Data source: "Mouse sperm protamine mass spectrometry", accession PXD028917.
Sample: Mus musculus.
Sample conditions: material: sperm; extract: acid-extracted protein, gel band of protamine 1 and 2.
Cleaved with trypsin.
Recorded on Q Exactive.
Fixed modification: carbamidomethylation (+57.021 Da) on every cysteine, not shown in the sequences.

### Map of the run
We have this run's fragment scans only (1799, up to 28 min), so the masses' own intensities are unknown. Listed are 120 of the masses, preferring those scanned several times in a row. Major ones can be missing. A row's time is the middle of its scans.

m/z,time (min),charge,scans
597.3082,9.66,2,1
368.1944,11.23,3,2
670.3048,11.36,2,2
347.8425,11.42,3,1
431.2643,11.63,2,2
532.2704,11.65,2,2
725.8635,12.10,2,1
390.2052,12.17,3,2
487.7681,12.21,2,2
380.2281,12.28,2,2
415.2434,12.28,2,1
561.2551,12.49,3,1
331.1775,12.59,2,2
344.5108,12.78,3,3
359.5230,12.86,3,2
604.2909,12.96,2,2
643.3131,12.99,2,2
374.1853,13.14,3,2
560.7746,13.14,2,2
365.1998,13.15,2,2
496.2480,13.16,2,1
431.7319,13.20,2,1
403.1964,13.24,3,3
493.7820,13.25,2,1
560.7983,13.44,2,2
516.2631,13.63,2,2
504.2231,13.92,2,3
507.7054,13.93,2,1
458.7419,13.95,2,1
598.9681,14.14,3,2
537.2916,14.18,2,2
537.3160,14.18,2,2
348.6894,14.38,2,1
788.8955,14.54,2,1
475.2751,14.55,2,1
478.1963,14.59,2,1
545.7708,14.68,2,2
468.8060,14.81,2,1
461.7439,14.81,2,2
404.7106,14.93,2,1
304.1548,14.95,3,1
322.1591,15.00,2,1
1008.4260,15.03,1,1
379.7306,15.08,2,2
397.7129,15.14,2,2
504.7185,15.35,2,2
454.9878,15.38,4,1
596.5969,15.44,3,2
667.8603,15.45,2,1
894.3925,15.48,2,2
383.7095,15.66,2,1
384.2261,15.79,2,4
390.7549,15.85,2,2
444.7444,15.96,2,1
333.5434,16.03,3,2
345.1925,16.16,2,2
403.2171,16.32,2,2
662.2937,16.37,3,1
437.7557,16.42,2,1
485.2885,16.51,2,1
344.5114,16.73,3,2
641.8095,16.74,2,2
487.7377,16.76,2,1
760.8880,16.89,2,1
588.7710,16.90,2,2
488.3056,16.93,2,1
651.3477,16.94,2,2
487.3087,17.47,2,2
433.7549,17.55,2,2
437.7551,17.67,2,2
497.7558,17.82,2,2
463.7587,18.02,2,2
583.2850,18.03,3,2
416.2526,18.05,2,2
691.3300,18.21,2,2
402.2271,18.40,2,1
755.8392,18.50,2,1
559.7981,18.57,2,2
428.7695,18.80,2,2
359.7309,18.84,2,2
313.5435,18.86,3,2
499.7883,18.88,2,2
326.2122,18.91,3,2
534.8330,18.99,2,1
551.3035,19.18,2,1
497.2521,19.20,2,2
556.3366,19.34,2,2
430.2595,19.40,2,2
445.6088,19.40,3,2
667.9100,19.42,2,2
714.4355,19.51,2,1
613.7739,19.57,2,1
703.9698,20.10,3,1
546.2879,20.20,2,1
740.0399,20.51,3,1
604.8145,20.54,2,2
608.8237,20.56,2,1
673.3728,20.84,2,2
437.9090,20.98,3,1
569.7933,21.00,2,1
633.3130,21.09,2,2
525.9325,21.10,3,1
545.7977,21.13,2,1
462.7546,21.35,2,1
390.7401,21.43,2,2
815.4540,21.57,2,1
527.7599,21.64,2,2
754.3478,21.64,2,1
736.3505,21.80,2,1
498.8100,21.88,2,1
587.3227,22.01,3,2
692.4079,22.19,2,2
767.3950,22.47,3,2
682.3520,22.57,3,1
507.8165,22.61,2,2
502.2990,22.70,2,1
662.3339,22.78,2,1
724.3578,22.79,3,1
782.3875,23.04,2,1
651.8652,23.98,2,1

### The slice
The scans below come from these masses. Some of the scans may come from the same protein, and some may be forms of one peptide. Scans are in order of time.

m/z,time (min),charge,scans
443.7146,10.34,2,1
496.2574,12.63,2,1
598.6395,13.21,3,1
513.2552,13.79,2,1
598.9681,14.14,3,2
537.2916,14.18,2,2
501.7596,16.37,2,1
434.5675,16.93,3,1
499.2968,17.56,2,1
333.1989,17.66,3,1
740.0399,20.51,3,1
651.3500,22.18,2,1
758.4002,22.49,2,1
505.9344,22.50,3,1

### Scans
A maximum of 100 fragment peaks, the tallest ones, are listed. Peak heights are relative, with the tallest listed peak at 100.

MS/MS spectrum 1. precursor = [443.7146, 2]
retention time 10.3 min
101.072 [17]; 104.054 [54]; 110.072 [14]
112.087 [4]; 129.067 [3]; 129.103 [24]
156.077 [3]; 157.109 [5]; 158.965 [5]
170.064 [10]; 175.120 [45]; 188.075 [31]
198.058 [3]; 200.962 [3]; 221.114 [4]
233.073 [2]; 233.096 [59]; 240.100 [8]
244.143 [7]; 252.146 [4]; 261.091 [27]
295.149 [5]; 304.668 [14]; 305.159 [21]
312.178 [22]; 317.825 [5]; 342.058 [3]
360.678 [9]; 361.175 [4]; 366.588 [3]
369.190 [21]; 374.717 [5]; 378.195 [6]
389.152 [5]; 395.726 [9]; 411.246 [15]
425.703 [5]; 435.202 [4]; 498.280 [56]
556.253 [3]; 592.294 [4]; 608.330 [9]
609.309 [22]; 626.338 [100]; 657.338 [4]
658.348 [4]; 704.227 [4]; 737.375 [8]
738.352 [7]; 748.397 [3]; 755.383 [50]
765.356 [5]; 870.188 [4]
Best match: MEQSVHR
Reliability: secure, 99%
Peak identities:
m/z 175.120: y1
m/z 312.178: y2
m/z 411.246: y3
m/z 498.280: y4
m/z 626.338: y5
m/z 755.383: y6
m/z 378.195: y6^2
m/z 261.091: b2
m/z 389.152: b3
m/z 157.109: y1-H2O
m/z 295.149: y2-NH3
m/z 608.330: y5-H2O
m/z 609.309: y5-NH3
m/z 304.668: y5-H2O^2
m/z 305.159: y5-NH3^2
m/z 737.375: y6-H2O
m/z 738.352: y6-NH3
m/z 369.190: y6-H2O^2
m/z 233.096: a2
m/z 435.202: parent-NH3^2
m/z 101.072: immonium Q
m/z 104.054: immonium M
m/z 110.072: immonium H
m/z 112.087: immonium R-NH3

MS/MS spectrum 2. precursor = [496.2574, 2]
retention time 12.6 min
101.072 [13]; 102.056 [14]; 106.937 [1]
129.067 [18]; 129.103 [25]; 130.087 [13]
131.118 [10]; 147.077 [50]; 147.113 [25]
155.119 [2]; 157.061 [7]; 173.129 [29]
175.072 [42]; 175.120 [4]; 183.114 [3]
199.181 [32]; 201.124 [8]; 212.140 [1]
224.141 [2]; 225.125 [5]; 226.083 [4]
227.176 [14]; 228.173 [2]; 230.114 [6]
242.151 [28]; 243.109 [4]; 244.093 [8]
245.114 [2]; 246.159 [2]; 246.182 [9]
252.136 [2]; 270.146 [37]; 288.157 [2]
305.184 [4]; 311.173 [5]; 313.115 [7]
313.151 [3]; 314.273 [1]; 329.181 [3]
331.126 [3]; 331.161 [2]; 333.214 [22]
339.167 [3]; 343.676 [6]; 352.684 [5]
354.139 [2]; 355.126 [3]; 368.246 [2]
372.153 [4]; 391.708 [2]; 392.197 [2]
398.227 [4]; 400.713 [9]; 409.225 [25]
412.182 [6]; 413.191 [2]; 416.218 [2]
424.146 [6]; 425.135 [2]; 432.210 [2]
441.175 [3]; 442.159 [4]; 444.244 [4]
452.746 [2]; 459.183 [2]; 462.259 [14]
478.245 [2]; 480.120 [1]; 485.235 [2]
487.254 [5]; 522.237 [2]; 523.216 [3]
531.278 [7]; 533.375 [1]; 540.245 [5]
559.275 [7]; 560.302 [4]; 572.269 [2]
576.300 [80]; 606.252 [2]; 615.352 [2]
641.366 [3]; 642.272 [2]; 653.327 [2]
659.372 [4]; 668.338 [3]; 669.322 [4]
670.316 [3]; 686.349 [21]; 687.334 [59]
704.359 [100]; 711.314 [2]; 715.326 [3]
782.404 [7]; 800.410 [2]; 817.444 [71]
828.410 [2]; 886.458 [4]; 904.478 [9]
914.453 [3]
Best match: SSLQNESVK
Reliability: secure, 99%
Peak identities:
m/z 147.113: y1
m/z 246.182: y2
m/z 333.214: y3
m/z 462.259: y4
m/z 576.300: y5
m/z 704.359: y6
m/z 352.684: y6^2
m/z 817.444: y7
m/z 409.225: y7^2
m/z 904.478: y8
m/z 452.746: y8^2
m/z 175.072: b2
m/z 288.157: b3
m/z 416.218: b4
m/z 129.103: y1-H2O
m/z 130.087: y1-NH3
m/z 228.173: y2-H2O
m/z 444.244: y4-H2O
m/z 559.275: y5-NH3
m/z 686.349: y6-H2O
m/z 687.334: y6-NH3
m/z 343.676: y6-H2O^2
m/z 800.410: y7-NH3
m/z 400.713: y7-NH3^2
m/z 886.458: y8-H2O
m/z 157.061: b2-H2O
m/z 270.146: b3-H2O
m/z 642.272: b6-NH3
m/z 147.077: a2
m/z 487.254: parent-H2O^2
m/z 173.129: int(SL-CO)
m/z 183.114: int(SL-H2O)
m/z 201.124: int(SL)
m/z 226.083: int(NE-H2O)
m/z 242.151: int(LQ)
m/z 243.109: int(QN)
m/z 244.093: int(NE)
m/z 311.173: int(SLQ-H2O)
m/z 313.115: int(NES-H2O)
m/z 329.181: int(SLQ)
m/z 331.126: int(NES)
m/z 354.139: int(QNE-H2O)
m/z 372.153: int(QNE)
m/z 459.183: int(QNES)
m/z 485.235: int(LQNE)
m/z 101.072: immonium Q
m/z 102.056: immonium E

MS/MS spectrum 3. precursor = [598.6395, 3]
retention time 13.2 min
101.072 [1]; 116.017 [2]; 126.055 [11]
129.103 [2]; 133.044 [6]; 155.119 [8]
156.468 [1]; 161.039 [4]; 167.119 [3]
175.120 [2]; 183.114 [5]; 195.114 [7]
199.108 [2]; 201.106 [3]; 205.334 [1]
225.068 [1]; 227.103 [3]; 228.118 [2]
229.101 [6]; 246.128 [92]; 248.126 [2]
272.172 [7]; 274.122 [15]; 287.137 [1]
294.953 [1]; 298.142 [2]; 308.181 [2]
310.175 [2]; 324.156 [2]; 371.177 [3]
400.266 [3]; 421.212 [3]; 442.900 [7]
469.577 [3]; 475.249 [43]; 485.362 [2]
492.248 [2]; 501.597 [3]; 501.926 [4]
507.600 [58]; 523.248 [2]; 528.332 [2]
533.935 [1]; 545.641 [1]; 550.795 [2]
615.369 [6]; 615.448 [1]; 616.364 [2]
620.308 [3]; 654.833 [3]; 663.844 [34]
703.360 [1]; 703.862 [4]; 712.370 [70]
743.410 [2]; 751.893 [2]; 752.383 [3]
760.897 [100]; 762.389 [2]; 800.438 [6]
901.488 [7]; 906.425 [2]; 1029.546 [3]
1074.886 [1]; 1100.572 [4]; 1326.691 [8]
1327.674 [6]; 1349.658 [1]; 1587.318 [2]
Best match: CLPPPEAQTGQSQKPR
Reliability: secure, 99%
Peak identities:
m/z 175.120: y1
m/z 272.172: y2
m/z 400.266: y3
m/z 528.332: y4
m/z 615.369: y5
m/z 308.181: y5^2
m/z 743.410: y6
m/z 800.438: y7
m/z 901.488: y8
m/z 1029.546: y9
m/z 1100.572: y10
m/z 550.795: y10^2
m/z 1326.691: y12
m/z 663.844: y12^2
m/z 712.370: y13^2
m/z 475.249: y13^3
m/z 760.897: y14^2
m/z 507.600: y14^3
m/z 274.122: b2
m/z 371.177: b3
m/z 654.833: y12-H2O^2
m/z 703.360: y13-H2O^2
m/z 703.862: y13-NH3^2
m/z 751.893: y14-H2O^2
m/z 752.383: y14-NH3^2
m/z 133.044: a1
m/z 246.128: a2
m/z 167.119: int(PP-CO)
m/z 195.114: int(PP)
m/z 199.108: int(PE-CO)
m/z 227.103: int(PE)
m/z 287.137: int(QTG)
m/z 298.142: int(PEA)
m/z 324.156: int(PPE)
m/z 421.212: int(PPPE)
m/z 492.248: int(PPPEA)
m/z 620.308: int(PPPEAQ)
m/z 101.072: immonium Q

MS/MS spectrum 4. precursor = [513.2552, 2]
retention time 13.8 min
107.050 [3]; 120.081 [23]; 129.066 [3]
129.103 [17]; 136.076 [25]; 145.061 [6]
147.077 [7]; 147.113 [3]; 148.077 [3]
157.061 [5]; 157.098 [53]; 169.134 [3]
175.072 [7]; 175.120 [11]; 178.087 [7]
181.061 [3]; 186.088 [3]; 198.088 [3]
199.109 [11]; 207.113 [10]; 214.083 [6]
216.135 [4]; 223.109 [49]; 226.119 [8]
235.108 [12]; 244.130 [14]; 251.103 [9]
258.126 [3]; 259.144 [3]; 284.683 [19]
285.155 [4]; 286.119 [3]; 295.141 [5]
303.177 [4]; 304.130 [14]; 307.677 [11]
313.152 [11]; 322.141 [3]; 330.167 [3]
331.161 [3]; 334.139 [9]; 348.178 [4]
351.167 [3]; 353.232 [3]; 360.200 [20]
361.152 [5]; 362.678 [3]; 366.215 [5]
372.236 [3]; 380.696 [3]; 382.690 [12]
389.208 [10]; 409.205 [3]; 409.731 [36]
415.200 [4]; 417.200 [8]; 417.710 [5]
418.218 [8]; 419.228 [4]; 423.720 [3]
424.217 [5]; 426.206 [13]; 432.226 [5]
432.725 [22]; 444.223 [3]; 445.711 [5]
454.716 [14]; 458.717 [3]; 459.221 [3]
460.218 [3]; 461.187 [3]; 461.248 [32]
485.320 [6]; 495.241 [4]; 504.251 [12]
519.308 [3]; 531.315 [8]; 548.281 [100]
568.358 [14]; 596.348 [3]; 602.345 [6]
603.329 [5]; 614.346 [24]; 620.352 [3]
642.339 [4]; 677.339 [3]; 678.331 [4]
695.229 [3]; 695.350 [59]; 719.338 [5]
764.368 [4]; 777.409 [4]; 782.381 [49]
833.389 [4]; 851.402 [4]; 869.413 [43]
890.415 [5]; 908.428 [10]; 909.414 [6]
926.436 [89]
Best match: VGSSFSTGQR
Reliability: secure, 99%
Peak identities:
m/z 175.120: y1
m/z 303.177: y2
m/z 360.200: y3
m/z 461.248: y4
m/z 548.281: y5
m/z 695.350: y6
m/z 348.178: y6^2
m/z 782.381: y7
m/z 869.413: y8
m/z 926.436: y9
m/z 157.098: b2
m/z 244.130: b3
m/z 331.161: b4
m/z 444.223: y4-NH3
m/z 677.339: y6-H2O
m/z 764.368: y7-H2O
m/z 382.690: y7-H2O^2
m/z 426.206: y8-H2O^2
m/z 908.428: y9-H2O
m/z 909.414: y9-NH3
m/z 454.716: y9-H2O^2
m/z 226.119: b3-H2O
m/z 313.152: b4-H2O
m/z 460.218: b5-H2O
m/z 833.389: b9-H2O
m/z 129.103: a2
m/z 216.135: a3
m/z 504.251: parent-H2O^2
m/z 145.061: int(GS)
m/z 147.077: int(SS-CO)
m/z 157.061: int(SS-H2O)
m/z 175.072: int(SS)
m/z 186.088: int(GQ)
m/z 207.113: int(SF-CO)
m/z 235.108: int(SF)
m/z 304.130: int(SSF-H2O)
m/z 322.141: int(SSF)
m/z 120.081: immonium F

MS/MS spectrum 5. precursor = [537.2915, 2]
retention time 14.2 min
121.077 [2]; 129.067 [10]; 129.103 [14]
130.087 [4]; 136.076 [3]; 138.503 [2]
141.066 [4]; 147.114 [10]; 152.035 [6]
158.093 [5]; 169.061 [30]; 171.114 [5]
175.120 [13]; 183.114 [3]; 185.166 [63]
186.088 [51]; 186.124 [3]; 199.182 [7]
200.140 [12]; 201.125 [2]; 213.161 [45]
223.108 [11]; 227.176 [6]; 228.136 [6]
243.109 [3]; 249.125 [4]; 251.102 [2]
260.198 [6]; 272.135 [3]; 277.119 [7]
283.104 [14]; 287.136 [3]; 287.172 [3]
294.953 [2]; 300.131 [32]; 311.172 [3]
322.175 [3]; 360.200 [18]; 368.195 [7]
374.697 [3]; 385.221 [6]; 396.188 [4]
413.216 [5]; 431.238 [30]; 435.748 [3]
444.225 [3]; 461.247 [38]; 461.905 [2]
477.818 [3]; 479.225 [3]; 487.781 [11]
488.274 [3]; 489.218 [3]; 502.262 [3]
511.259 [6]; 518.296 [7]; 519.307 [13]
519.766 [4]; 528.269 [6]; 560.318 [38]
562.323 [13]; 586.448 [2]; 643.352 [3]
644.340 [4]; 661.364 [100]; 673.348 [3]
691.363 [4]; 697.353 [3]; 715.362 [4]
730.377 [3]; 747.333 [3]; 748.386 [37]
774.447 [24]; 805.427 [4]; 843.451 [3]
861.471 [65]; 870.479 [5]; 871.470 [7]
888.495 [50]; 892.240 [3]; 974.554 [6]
Best match: GQNLTVTGQR
Reliability: secure, 99%
Peak identities:
m/z 175.120: y1
m/z 360.200: y3
m/z 461.247: y4
m/z 560.318: y5
m/z 661.364: y6
m/z 774.447: y7
m/z 888.495: y8
m/z 186.088: b2
m/z 300.131: b3
m/z 413.216: b4
m/z 444.225: y4-NH3
m/z 643.352: y6-H2O
m/z 644.340: y6-NH3
m/z 870.479: y8-H2O
m/z 871.470: y8-NH3
m/z 435.748: y8-H2O^2
m/z 169.061: b2-NH3
m/z 283.104: b3-NH3
m/z 396.188: b4-NH3
m/z 697.353: b7-NH3
m/z 158.093: a2
m/z 272.135: a3
m/z 385.221: a4
m/z 183.114: int(TV-H2O)
m/z 200.140: int(NL-CO)
m/z 201.125: int(TV)
m/z 228.136: int(NL)
m/z 243.109: int(QN)
m/z 287.136: int(TGQ)

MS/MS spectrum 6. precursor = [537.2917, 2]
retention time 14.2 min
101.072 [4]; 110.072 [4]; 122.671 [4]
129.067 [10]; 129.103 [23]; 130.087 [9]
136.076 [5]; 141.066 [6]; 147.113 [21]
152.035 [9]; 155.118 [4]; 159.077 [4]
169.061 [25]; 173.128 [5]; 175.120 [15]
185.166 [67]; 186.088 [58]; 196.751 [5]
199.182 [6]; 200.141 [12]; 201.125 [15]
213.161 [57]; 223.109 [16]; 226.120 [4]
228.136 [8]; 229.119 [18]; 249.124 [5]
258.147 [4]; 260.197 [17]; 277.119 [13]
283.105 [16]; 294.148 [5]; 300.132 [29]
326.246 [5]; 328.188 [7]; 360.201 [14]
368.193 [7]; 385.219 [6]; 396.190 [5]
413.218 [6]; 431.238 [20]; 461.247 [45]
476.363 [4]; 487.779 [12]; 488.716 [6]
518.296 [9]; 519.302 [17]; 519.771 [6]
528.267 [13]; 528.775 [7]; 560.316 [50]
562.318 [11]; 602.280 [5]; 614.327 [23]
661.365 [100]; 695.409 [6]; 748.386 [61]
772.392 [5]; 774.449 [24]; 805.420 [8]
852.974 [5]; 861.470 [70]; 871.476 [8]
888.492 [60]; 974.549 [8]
The same precursor as scan 5 and at about the same time. Recurring here: that scan's b4, y1, y3, y4, y5, y6, y7 and y8.
Best match: GQNLTVTGQR
Reliability: secure, 99%
Peak identities:
m/z 175.120: y1
m/z 360.201: y3
m/z 461.247: y4
m/z 560.316: y5
m/z 661.365: y6
m/z 774.449: y7
m/z 888.492: y8
m/z 186.088: b2
m/z 300.132: b3
m/z 413.218: b4
m/z 871.476: y8-NH3
m/z 169.061: b2-NH3
m/z 283.105: b3-NH3
m/z 396.190: b4-NH3
m/z 385.219: a4
m/z 528.775: parent-NH3^2
m/z 141.066: int(TG-H2O)
m/z 159.077: int(TG)
m/z 173.128: int(TV-CO)
m/z 200.141: int(NL-CO)
m/z 201.125: int(TV)
m/z 228.136: int(NL)
m/z 258.147: int(VTG)
m/z 101.072: immonium Q

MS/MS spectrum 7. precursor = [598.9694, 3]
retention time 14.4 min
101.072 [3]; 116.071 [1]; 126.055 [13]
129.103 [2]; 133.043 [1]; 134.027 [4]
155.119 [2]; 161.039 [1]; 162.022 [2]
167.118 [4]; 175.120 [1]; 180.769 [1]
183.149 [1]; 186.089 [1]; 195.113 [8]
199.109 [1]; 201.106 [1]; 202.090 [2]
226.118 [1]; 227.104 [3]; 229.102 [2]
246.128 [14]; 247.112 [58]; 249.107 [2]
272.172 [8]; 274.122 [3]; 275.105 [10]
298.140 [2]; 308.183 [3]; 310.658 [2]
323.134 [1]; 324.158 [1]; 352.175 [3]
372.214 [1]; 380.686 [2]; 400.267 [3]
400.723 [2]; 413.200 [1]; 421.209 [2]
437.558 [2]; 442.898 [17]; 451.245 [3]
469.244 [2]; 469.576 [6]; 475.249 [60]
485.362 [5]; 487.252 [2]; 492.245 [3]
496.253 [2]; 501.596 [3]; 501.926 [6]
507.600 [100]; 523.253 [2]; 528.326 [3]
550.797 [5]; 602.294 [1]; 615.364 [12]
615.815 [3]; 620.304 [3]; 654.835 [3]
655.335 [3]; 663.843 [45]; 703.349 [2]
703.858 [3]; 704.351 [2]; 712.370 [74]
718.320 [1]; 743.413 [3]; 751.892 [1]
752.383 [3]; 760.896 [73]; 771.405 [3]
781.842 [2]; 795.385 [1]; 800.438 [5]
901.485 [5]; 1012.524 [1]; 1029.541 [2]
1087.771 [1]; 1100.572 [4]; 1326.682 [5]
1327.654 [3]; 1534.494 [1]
Best match: CLPPPEAQTGQSQKPR via the M+1 peak
Reliability: probable, 90%
Peak identities:
m/z 175.120: y1
m/z 272.172: y2
m/z 400.267: y3
m/z 528.326: y4
m/z 615.364: y5
m/z 308.183: y5^2
m/z 743.413: y6
m/z 372.214: y6^2
m/z 800.438: y7
m/z 400.723: y7^2
m/z 901.485: y8
m/z 451.245: y8^2
m/z 1029.541: y9
m/z 550.797: y10^2
m/z 1326.682: y12
m/z 663.843: y12^2
m/z 712.370: y13^2
m/z 475.249: y13^3
m/z 760.896: y14^2
m/z 507.600: y14^3
m/z 274.122: b2
m/z 1012.524: y9-NH3
m/z 654.835: y12-H2O^2
m/z 655.335: y12-NH3^2
m/z 703.858: y13-NH3^2
m/z 751.892: y14-H2O^2
m/z 752.383: y14-NH3^2
m/z 133.043: a1
m/z 246.128: a2
m/z 167.118: int(PP-CO)
m/z 186.089: int(GQ)
m/z 195.113: int(PP)
m/z 199.109: int(PE-CO)
m/z 227.104: int(PE)
m/z 298.140: int(PEA)
m/z 324.158: int(PPE)
m/z 421.209: int(PPPE)
m/z 492.245: int(PPPEA)
m/z 523.253: int(PPEAQ)
m/z 620.304: int(PPPEAQ)
m/z 101.072: immonium Q

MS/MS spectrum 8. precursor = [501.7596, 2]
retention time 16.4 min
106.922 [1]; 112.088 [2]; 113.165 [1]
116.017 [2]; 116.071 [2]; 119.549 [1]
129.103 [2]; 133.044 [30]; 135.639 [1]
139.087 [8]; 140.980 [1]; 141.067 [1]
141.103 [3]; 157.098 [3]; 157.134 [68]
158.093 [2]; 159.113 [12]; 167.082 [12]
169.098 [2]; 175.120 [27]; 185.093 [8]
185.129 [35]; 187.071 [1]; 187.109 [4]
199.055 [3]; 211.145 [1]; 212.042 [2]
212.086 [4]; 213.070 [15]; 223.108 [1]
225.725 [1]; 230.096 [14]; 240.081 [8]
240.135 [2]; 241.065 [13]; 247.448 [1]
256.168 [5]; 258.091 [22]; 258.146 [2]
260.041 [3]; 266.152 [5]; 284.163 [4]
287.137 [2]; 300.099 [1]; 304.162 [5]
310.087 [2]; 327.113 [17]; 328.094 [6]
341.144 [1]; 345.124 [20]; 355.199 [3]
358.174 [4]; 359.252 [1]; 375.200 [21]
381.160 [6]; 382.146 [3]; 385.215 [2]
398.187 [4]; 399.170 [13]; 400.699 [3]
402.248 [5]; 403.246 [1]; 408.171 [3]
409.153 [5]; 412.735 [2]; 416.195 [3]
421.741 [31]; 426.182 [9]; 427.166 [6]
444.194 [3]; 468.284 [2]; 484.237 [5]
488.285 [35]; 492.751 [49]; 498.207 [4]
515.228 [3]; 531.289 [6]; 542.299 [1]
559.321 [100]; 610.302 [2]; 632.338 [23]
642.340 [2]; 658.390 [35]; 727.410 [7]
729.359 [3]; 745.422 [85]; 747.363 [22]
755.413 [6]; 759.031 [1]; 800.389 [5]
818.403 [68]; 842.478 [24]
Best match: CPSVALAER
Reliability: secure, 99%
Peak identities:
m/z 175.120: y1
m/z 304.162: y2
m/z 375.200: y3
m/z 488.285: y4
m/z 559.321: y5
m/z 658.390: y6
m/z 745.422: y7
m/z 842.478: y8
m/z 421.741: y8^2
m/z 258.091: b2
m/z 345.124: b3
m/z 444.194: b4
m/z 515.228: b5
m/z 158.093: y1-NH3
m/z 287.137: y2-NH3
m/z 358.174: y3-NH3
m/z 542.299: y5-NH3
m/z 727.410: y7-H2O
m/z 412.735: y8-H2O^2
m/z 240.081: b2-H2O
m/z 327.113: b3-H2O
m/z 426.182: b4-H2O
m/z 610.302: b6-H2O
m/z 133.044: a1
m/z 230.096: a2
m/z 416.195: a4
m/z 492.751: parent-H2O^2
m/z 157.098: int(PS-CO)
m/z 157.134: int(AL-CO)
m/z 159.113: int(SV-CO)
m/z 167.082: int(PS-H2O)
m/z 169.098: int(SV-H2O)
m/z 185.093: int(PS)
m/z 185.129: int(AL)
m/z 187.109: int(SV)
m/z 240.135: int(SVA-H2O)
m/z 256.168: int(ALA)
m/z 258.146: int(SVA)
m/z 266.152: int(PSV-H2O)
m/z 284.163: int(PSV)
m/z 355.199: int(PSVA)
m/z 468.284: int(PSVAL)
m/z 112.088: immonium R-NH3

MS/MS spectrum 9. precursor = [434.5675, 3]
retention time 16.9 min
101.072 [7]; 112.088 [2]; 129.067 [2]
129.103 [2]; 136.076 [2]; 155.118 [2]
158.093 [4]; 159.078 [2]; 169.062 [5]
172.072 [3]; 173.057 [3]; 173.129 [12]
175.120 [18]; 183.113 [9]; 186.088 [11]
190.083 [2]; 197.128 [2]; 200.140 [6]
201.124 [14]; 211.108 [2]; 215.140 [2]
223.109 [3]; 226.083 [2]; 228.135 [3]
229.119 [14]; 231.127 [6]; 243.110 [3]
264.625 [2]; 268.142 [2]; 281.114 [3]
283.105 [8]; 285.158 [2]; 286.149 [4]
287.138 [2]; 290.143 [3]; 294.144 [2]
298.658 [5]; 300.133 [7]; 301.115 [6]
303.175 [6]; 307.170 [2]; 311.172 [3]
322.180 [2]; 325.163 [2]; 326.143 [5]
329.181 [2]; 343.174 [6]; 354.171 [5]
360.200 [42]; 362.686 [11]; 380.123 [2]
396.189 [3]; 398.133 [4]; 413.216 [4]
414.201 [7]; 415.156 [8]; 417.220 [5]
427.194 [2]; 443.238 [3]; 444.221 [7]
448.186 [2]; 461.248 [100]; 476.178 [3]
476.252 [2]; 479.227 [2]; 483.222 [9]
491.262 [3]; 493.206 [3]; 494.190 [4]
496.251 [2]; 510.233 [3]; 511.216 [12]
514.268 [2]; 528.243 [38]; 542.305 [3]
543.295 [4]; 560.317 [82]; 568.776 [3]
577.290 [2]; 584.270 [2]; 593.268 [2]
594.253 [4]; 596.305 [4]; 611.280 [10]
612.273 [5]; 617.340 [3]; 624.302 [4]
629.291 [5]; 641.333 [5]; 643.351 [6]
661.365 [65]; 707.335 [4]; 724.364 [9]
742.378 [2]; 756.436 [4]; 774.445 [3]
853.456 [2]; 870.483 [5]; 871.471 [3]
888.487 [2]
Relative to scan 6, the neutral mass is about 228.11 Da heavier. Shared peaks include scan 6's y1, y3, y4, y5, y6, y7 and y8. Shifted by that mass: scan 6's b2 to 414.201 (b4 here), b3 to 528.243 (b5 here), b4 to 641.333 (b6 here).
Best match: IDGQNLTVTGQR
Reliability: secure, 99%
Peak identities:
m/z 175.120: y1
m/z 303.175: y2
m/z 360.200: y3
m/z 461.248: y4
m/z 231.127: y4^2
m/z 560.317: y5
m/z 661.365: y6
m/z 774.445: y7
m/z 888.487: y8
m/z 229.119: b2
m/z 414.201: b4
m/z 528.243: b5
m/z 641.333: b6
m/z 742.378: b7
m/z 158.093: y1-NH3
m/z 286.149: y2-NH3
m/z 343.174: y3-NH3
m/z 443.238: y4-H2O
m/z 444.221: y4-NH3
m/z 542.305: y5-H2O
m/z 543.295: y5-NH3
m/z 643.351: y6-H2O
m/z 322.180: y6-H2O^2
m/z 756.436: y7-H2O
m/z 870.483: y8-H2O
m/z 871.471: y8-NH3
m/z 211.108: b2-H2O
m/z 396.189: b4-H2O
m/z 510.233: b5-H2O
m/z 511.216: b5-NH3
m/z 624.302: b6-NH3
m/z 724.364: b7-H2O
m/z 201.124: a2
m/z 159.078: int(TG)
m/z 173.057: int(DG)
m/z 186.088: int(GQ)
m/z 197.128: int(LT-H2O)
m/z 200.140: int(NL-CO)
m/z 215.140: int(LT)
m/z 228.135: int(NL)
m/z 243.110: int(QN)
m/z 287.138: int(TGQ)
m/z 300.133: int(GQN)
m/z 301.115: int(DGQ)
m/z 311.172: int(NLT-H2O)
m/z 329.181: int(NLT)
m/z 413.216: int(GQNL)
m/z 415.156: int(DGQN)
m/z 101.072: immonium Q
m/z 112.088: immonium R-NH3

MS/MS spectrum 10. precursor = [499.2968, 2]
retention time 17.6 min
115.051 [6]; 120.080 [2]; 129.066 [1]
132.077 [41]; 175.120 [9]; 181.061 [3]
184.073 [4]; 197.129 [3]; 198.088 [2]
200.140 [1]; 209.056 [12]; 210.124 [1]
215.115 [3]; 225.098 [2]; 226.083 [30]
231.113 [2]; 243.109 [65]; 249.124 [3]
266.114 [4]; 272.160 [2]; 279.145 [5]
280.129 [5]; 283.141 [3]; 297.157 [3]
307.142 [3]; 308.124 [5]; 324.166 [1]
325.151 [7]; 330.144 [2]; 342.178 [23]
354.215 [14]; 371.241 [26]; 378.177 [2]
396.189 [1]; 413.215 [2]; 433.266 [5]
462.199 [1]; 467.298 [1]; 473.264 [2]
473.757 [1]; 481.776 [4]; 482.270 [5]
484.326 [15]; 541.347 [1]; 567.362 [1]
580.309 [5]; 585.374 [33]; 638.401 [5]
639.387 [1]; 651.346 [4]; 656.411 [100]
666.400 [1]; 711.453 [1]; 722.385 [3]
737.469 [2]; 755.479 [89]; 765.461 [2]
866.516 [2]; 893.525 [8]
Best match: NQVATLPVR
Reliability: secure, 99%
Peak identities:
m/z 175.120: y1
m/z 371.241: y3
m/z 484.326: y4
m/z 585.374: y5
m/z 656.411: y6
m/z 755.479: y7
m/z 243.109: b2
m/z 342.178: b3
m/z 413.215: b4
m/z 354.215: y3-NH3
m/z 467.298: y4-NH3
m/z 567.362: y5-H2O
m/z 638.401: y6-H2O
m/z 639.387: y6-NH3
m/z 737.469: y7-H2O
m/z 866.516: y8-NH3
m/z 433.266: y8-H2O^2
m/z 225.098: b2-H2O
m/z 226.083: b2-NH3
m/z 324.166: b3-H2O
m/z 325.151: b3-NH3
m/z 396.189: b4-NH3
m/z 215.115: a2
m/z 197.129: int(PV)
m/z 272.160: int(VAT)

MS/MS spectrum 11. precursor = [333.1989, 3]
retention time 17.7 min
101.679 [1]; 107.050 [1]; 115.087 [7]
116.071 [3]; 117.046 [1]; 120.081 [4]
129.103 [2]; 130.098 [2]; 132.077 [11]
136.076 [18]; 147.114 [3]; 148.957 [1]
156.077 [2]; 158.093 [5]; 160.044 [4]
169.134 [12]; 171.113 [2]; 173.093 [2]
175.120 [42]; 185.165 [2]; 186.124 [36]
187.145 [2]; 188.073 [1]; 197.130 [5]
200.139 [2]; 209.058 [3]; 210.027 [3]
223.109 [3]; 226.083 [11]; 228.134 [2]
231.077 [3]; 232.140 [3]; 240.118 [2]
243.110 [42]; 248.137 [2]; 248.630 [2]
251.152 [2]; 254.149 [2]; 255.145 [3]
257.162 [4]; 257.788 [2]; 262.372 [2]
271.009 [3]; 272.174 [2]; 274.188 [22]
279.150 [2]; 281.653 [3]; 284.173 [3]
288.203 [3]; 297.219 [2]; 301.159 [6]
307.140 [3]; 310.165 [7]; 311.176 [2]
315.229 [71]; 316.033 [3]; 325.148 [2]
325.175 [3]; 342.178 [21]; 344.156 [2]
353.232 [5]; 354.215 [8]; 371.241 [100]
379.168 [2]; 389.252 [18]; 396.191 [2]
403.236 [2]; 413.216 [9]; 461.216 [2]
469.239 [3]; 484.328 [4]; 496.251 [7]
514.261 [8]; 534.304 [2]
The same neutral mass as scan 10, in a different charge state and at about the same time. The peaks in common include that scan's b2, b3, b4, y1, y3 and y4.
Best match: NQVATLPVR
Reliability: secure, 99%
Peak identities:
m/z 175.120: y1
m/z 274.188: y2
m/z 371.241: y3
m/z 186.124: y3^2
m/z 484.328: y4
m/z 243.110: b2
m/z 342.178: b3
m/z 413.216: b4
m/z 514.261: b5
m/z 158.093: y1-NH3
m/z 257.162: y2-NH3
m/z 353.232: y3-H2O
m/z 354.215: y3-NH3
m/z 226.083: b2-NH3
m/z 325.148: b3-NH3
m/z 396.191: b4-NH3
m/z 496.251: b5-H2O
m/z 169.134: int(PV-CO)
m/z 171.113: int(VA)
m/z 173.093: int(AT)
m/z 197.130: int(PV)
m/z 200.139: int(QV-CO)
m/z 228.134: int(QV)

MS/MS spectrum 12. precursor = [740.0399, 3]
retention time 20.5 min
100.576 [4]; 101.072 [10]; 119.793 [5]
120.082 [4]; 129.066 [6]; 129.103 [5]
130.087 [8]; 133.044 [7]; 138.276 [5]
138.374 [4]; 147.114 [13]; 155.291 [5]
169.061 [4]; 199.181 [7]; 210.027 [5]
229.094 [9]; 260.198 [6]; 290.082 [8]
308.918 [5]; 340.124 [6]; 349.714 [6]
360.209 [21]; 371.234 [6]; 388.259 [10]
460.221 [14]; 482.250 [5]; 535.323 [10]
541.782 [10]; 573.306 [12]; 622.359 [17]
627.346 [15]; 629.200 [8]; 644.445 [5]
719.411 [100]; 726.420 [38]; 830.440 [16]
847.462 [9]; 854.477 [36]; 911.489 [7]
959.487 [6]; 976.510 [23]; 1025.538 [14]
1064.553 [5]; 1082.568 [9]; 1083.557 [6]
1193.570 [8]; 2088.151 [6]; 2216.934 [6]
Best match: LLRDEVQGNGCEQPSFQIK
Reliability: secure, 99%
Peak identities:
m/z 147.114: y1
m/z 260.198: y2
m/z 388.259: y3
m/z 535.323: y4
m/z 622.359: y5
m/z 719.411: y6
m/z 360.209: y6^2
m/z 847.462: y7
m/z 976.510: y8
m/z 1193.570: y10
m/z 627.346: b5
m/z 726.420: b6
m/z 854.477: b7
m/z 911.489: b8
m/z 1025.538: b9
m/z 1082.568: b10
m/z 541.782: b10^2
m/z 129.103: y1-H2O
m/z 130.087: y1-NH3
m/z 371.234: y3-NH3
m/z 830.440: y7-NH3
m/z 959.487: y8-NH3
m/z 1064.553: b10-H2O
m/z 199.181: a2
m/z 229.094: int(GNG)
m/z 290.082: int(CE)
m/z 460.221: int(QPSF)
m/z 573.306: int(PSFQI)
m/z 101.072: immonium Q
m/z 120.082: immonium F
m/z 133.044: immonium C(cam)

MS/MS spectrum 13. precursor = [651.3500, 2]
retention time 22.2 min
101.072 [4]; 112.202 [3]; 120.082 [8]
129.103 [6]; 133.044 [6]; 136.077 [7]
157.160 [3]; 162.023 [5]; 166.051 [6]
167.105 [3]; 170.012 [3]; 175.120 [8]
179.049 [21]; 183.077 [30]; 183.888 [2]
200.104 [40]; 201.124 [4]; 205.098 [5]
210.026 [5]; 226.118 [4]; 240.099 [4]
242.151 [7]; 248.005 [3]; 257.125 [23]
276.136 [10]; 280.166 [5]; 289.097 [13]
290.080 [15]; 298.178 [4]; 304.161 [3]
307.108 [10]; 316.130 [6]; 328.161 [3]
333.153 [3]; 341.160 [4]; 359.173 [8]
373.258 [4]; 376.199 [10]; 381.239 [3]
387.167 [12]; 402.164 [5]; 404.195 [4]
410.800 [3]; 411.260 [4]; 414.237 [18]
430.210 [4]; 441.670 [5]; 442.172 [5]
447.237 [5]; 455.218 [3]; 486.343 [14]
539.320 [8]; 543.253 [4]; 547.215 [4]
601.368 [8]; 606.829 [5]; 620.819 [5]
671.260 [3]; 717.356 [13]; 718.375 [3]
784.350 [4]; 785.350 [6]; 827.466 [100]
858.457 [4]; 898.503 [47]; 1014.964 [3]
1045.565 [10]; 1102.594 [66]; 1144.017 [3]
Best match: AQGFAPEDLVVR
Reliability: secure, 99%
Peak identities:
m/z 175.120: y1
m/z 373.258: y3
m/z 486.343: y4
m/z 601.368: y5
m/z 827.466: y7
m/z 414.237: y7^2
m/z 898.503: y8
m/z 1045.565: y9
m/z 1102.594: y10
m/z 200.104: b2
m/z 257.125: b3
m/z 404.195: b4
m/z 606.829: y11-H2O^2
m/z 183.077: b2-NH3
m/z 240.099: b3-NH3
m/z 387.167: b4-NH3
m/z 376.199: a4
m/z 205.098: int(GF)
m/z 276.136: int(GFA)
m/z 455.218: int(PEDL)
m/z 101.072: immonium Q
m/z 120.082: immonium F

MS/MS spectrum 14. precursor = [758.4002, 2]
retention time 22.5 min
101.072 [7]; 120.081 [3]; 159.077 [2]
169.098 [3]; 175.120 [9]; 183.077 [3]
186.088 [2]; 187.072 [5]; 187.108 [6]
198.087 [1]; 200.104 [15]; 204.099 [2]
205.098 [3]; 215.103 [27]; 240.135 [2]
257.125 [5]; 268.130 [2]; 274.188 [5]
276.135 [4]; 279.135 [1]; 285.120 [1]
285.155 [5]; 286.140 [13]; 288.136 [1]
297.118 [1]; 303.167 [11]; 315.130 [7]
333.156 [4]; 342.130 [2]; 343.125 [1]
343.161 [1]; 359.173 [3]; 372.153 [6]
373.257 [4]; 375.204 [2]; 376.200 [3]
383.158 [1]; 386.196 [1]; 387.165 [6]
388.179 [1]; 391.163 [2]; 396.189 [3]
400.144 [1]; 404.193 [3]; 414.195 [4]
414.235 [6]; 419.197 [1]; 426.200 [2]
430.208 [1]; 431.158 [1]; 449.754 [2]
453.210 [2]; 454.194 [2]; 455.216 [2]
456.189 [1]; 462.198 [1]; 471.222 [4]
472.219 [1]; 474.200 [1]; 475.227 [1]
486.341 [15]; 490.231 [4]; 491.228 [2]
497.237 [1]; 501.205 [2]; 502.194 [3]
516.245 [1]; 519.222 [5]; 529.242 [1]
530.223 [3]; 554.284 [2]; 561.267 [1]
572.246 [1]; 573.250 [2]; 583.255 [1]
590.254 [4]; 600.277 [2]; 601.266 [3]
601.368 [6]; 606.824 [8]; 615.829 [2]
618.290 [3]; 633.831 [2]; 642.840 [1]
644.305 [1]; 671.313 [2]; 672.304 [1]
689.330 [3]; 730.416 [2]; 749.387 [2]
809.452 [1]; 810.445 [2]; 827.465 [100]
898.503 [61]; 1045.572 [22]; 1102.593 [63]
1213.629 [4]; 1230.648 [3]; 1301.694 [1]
Compared with scan 13, this peptide measures about 214.10 Da heavier. Recurring here: scan 13's y3, y4, y5, y7, y7^2, y8, y9 and y10. Shifted by that mass: that scan's b2 to 414.195 (b4 here), b3 to 471.222 (b5 here), b4 to 618.290 (b6 here).
Best match: VDAQGFAPEDLVVR
Reliability: secure, 99%
Peak identities:
m/z 175.120: y1
m/z 274.188: y2
m/z 373.257: y3
m/z 486.341: y4
m/z 601.368: y5
m/z 730.416: y6
m/z 827.465: y7
m/z 414.235: y7^2
m/z 898.503: y8
m/z 449.754: y8^2
m/z 1045.572: y9
m/z 1102.593: y10
m/z 1230.648: y11
m/z 615.829: y11^2
m/z 1301.694: y12
m/z 215.103: b2
m/z 286.140: b3
m/z 414.195: b4
m/z 471.222: b5
m/z 618.290: b6
m/z 689.330: b7
m/z 809.452: y7-H2O
m/z 810.445: y7-NH3
m/z 1213.629: y11-NH3
m/z 606.824: y11-H2O^2
m/z 642.840: y12-NH3^2
m/z 268.130: b3-H2O
m/z 396.189: b4-H2O
m/z 453.210: b5-H2O
m/z 454.194: b5-NH3
m/z 600.277: b6-H2O
m/z 601.266: b6-NH3
m/z 671.313: b7-H2O
m/z 672.304: b7-NH3
m/z 187.108: a2
m/z 749.387: parent-H2O^2
m/z 159.077: int(DA-CO)
m/z 169.098: int(AP)
m/z 186.088: int(QG)
m/z 187.072: int(DA)
m/z 200.104: int(AQ)
m/z 205.098: int(GF)
m/z 257.125: int(AQG)
m/z 276.135: int(GFA)
m/z 315.130: int(DAQ)
m/z 333.156: int(QGF)
m/z 342.130: int(PED)
m/z 372.153: int(DAQG)
m/z 404.193: int(AQGF)
m/z 455.216: int(PEDL)
m/z 554.284: int(PEDLV)
m/z 101.072: immonium Q
m/z 120.081: immonium F

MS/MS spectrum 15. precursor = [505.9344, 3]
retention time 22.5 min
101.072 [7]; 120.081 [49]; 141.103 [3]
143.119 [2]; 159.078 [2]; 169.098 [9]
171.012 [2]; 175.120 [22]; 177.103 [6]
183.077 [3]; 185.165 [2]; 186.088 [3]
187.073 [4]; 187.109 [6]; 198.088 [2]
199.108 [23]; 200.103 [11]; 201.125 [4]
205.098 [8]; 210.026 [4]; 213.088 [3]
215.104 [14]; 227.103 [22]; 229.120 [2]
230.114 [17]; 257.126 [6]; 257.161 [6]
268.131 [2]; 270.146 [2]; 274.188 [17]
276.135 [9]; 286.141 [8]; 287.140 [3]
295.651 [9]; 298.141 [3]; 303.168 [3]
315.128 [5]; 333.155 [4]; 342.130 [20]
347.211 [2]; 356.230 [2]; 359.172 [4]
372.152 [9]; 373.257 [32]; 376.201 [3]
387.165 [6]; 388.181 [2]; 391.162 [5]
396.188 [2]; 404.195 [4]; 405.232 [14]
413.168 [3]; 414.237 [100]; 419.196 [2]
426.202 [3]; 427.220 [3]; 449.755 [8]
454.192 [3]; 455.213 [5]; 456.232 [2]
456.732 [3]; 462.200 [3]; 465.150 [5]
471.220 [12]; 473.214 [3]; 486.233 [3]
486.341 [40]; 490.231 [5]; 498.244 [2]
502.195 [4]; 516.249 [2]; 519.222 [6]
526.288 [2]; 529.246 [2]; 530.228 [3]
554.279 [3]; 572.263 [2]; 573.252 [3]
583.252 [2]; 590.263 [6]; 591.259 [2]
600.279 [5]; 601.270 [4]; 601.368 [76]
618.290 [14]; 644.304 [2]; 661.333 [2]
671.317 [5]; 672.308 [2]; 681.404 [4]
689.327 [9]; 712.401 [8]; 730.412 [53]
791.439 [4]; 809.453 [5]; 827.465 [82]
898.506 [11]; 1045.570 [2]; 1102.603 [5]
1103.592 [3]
The same neutral mass as scan 14, in a different charge state and at about the same time. Shared peaks include that scan's y4, y5, y6, y7, y7^2, y8, y8^2 and y9.
Best match: VDAQGFAPEDLVVR
Reliability: secure, 99%
Peak identities:
m/z 175.120: y1
m/z 274.188: y2
m/z 373.257: y3
m/z 486.341: y4
m/z 601.368: y5
m/z 730.412: y6
m/z 827.465: y7
m/z 414.237: y7^2
m/z 898.506: y8
m/z 449.755: y8^2
m/z 1045.570: y9
m/z 215.104: b2
m/z 286.141: b3
m/z 471.220: b5
m/z 618.290: b6
m/z 689.327: b7
m/z 257.161: y2-NH3
m/z 356.230: y3-NH3
m/z 712.401: y6-H2O
m/z 809.453: y7-H2O
m/z 405.232: y7-H2O^2
m/z 268.131: b3-H2O
m/z 396.188: b4-H2O
m/z 454.192: b5-NH3
m/z 600.279: b6-H2O
m/z 601.270: b6-NH3
m/z 671.317: b7-H2O
m/z 187.109: a2
m/z 661.333: a7
m/z 141.103: int(AP-CO)
m/z 159.078: int(DA-CO)
m/z 169.098: int(AP)
m/z 177.103: int(GF-CO)
m/z 186.088: int(QG)
m/z 187.073: int(DA)
m/z 199.108: int(PE-CO)
m/z 200.103: int(AQ)
m/z 201.125: int(DL-CO)
m/z 205.098: int(GF)
m/z 227.103: int(PE)
m/z 229.120: int(DL)
m/z 257.126: int(AQG)
m/z 276.135: int(GFA)
m/z 298.141: int(APE)
m/z 315.128: int(DAQ)
m/z 333.155: int(QGF)
m/z 342.130: int(PED)
m/z 372.152: int(DAQG)
m/z 404.195: int(AQGF)
m/z 413.168: int(APED)
m/z 455.213: int(PEDL)
m/z 101.072: immonium Q
m/z 120.081: immonium F

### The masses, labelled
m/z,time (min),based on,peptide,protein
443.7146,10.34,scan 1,MEQSVHR,Hspb9
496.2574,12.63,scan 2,SSLQNESVK,Hspb9
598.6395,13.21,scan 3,CLPPPEAQTGQSQKPR,Hspb9
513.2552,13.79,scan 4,VGSSFSTGQR,Hspb9
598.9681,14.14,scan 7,CLPPPEAQTGQSQKPR via the M+1 peak,Hspb9
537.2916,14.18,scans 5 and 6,GQNLTVTGQR,Hspb9
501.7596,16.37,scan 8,CPSVALAER,Hspb9
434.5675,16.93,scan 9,IDGQNLTVTGQR,Hspb9
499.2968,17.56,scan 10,NQVATLPVR,Hspb9
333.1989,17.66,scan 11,NQVATLPVR,Hspb9
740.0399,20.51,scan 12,LLRDEVQGNGCEQPSFQIK,Hspb9
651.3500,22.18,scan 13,AQGFAPEDLVVR,Hspb9
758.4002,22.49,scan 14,VDAQGFAPEDLVVR,Hspb9
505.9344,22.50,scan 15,VDAQGFAPEDLVVR,Hspb9

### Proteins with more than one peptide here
- Scans 1, 2, 3, 4, 5, 6, 7, 8, 9, 10, 11, 12, 13, 14 and 15: 11 peptides of Heat shock protein beta-9 (Hspb9, Q9DAM3). These scans cover residues 4-13, 24-86, 100-106, 137-152 and 158-166 of its 168 residues.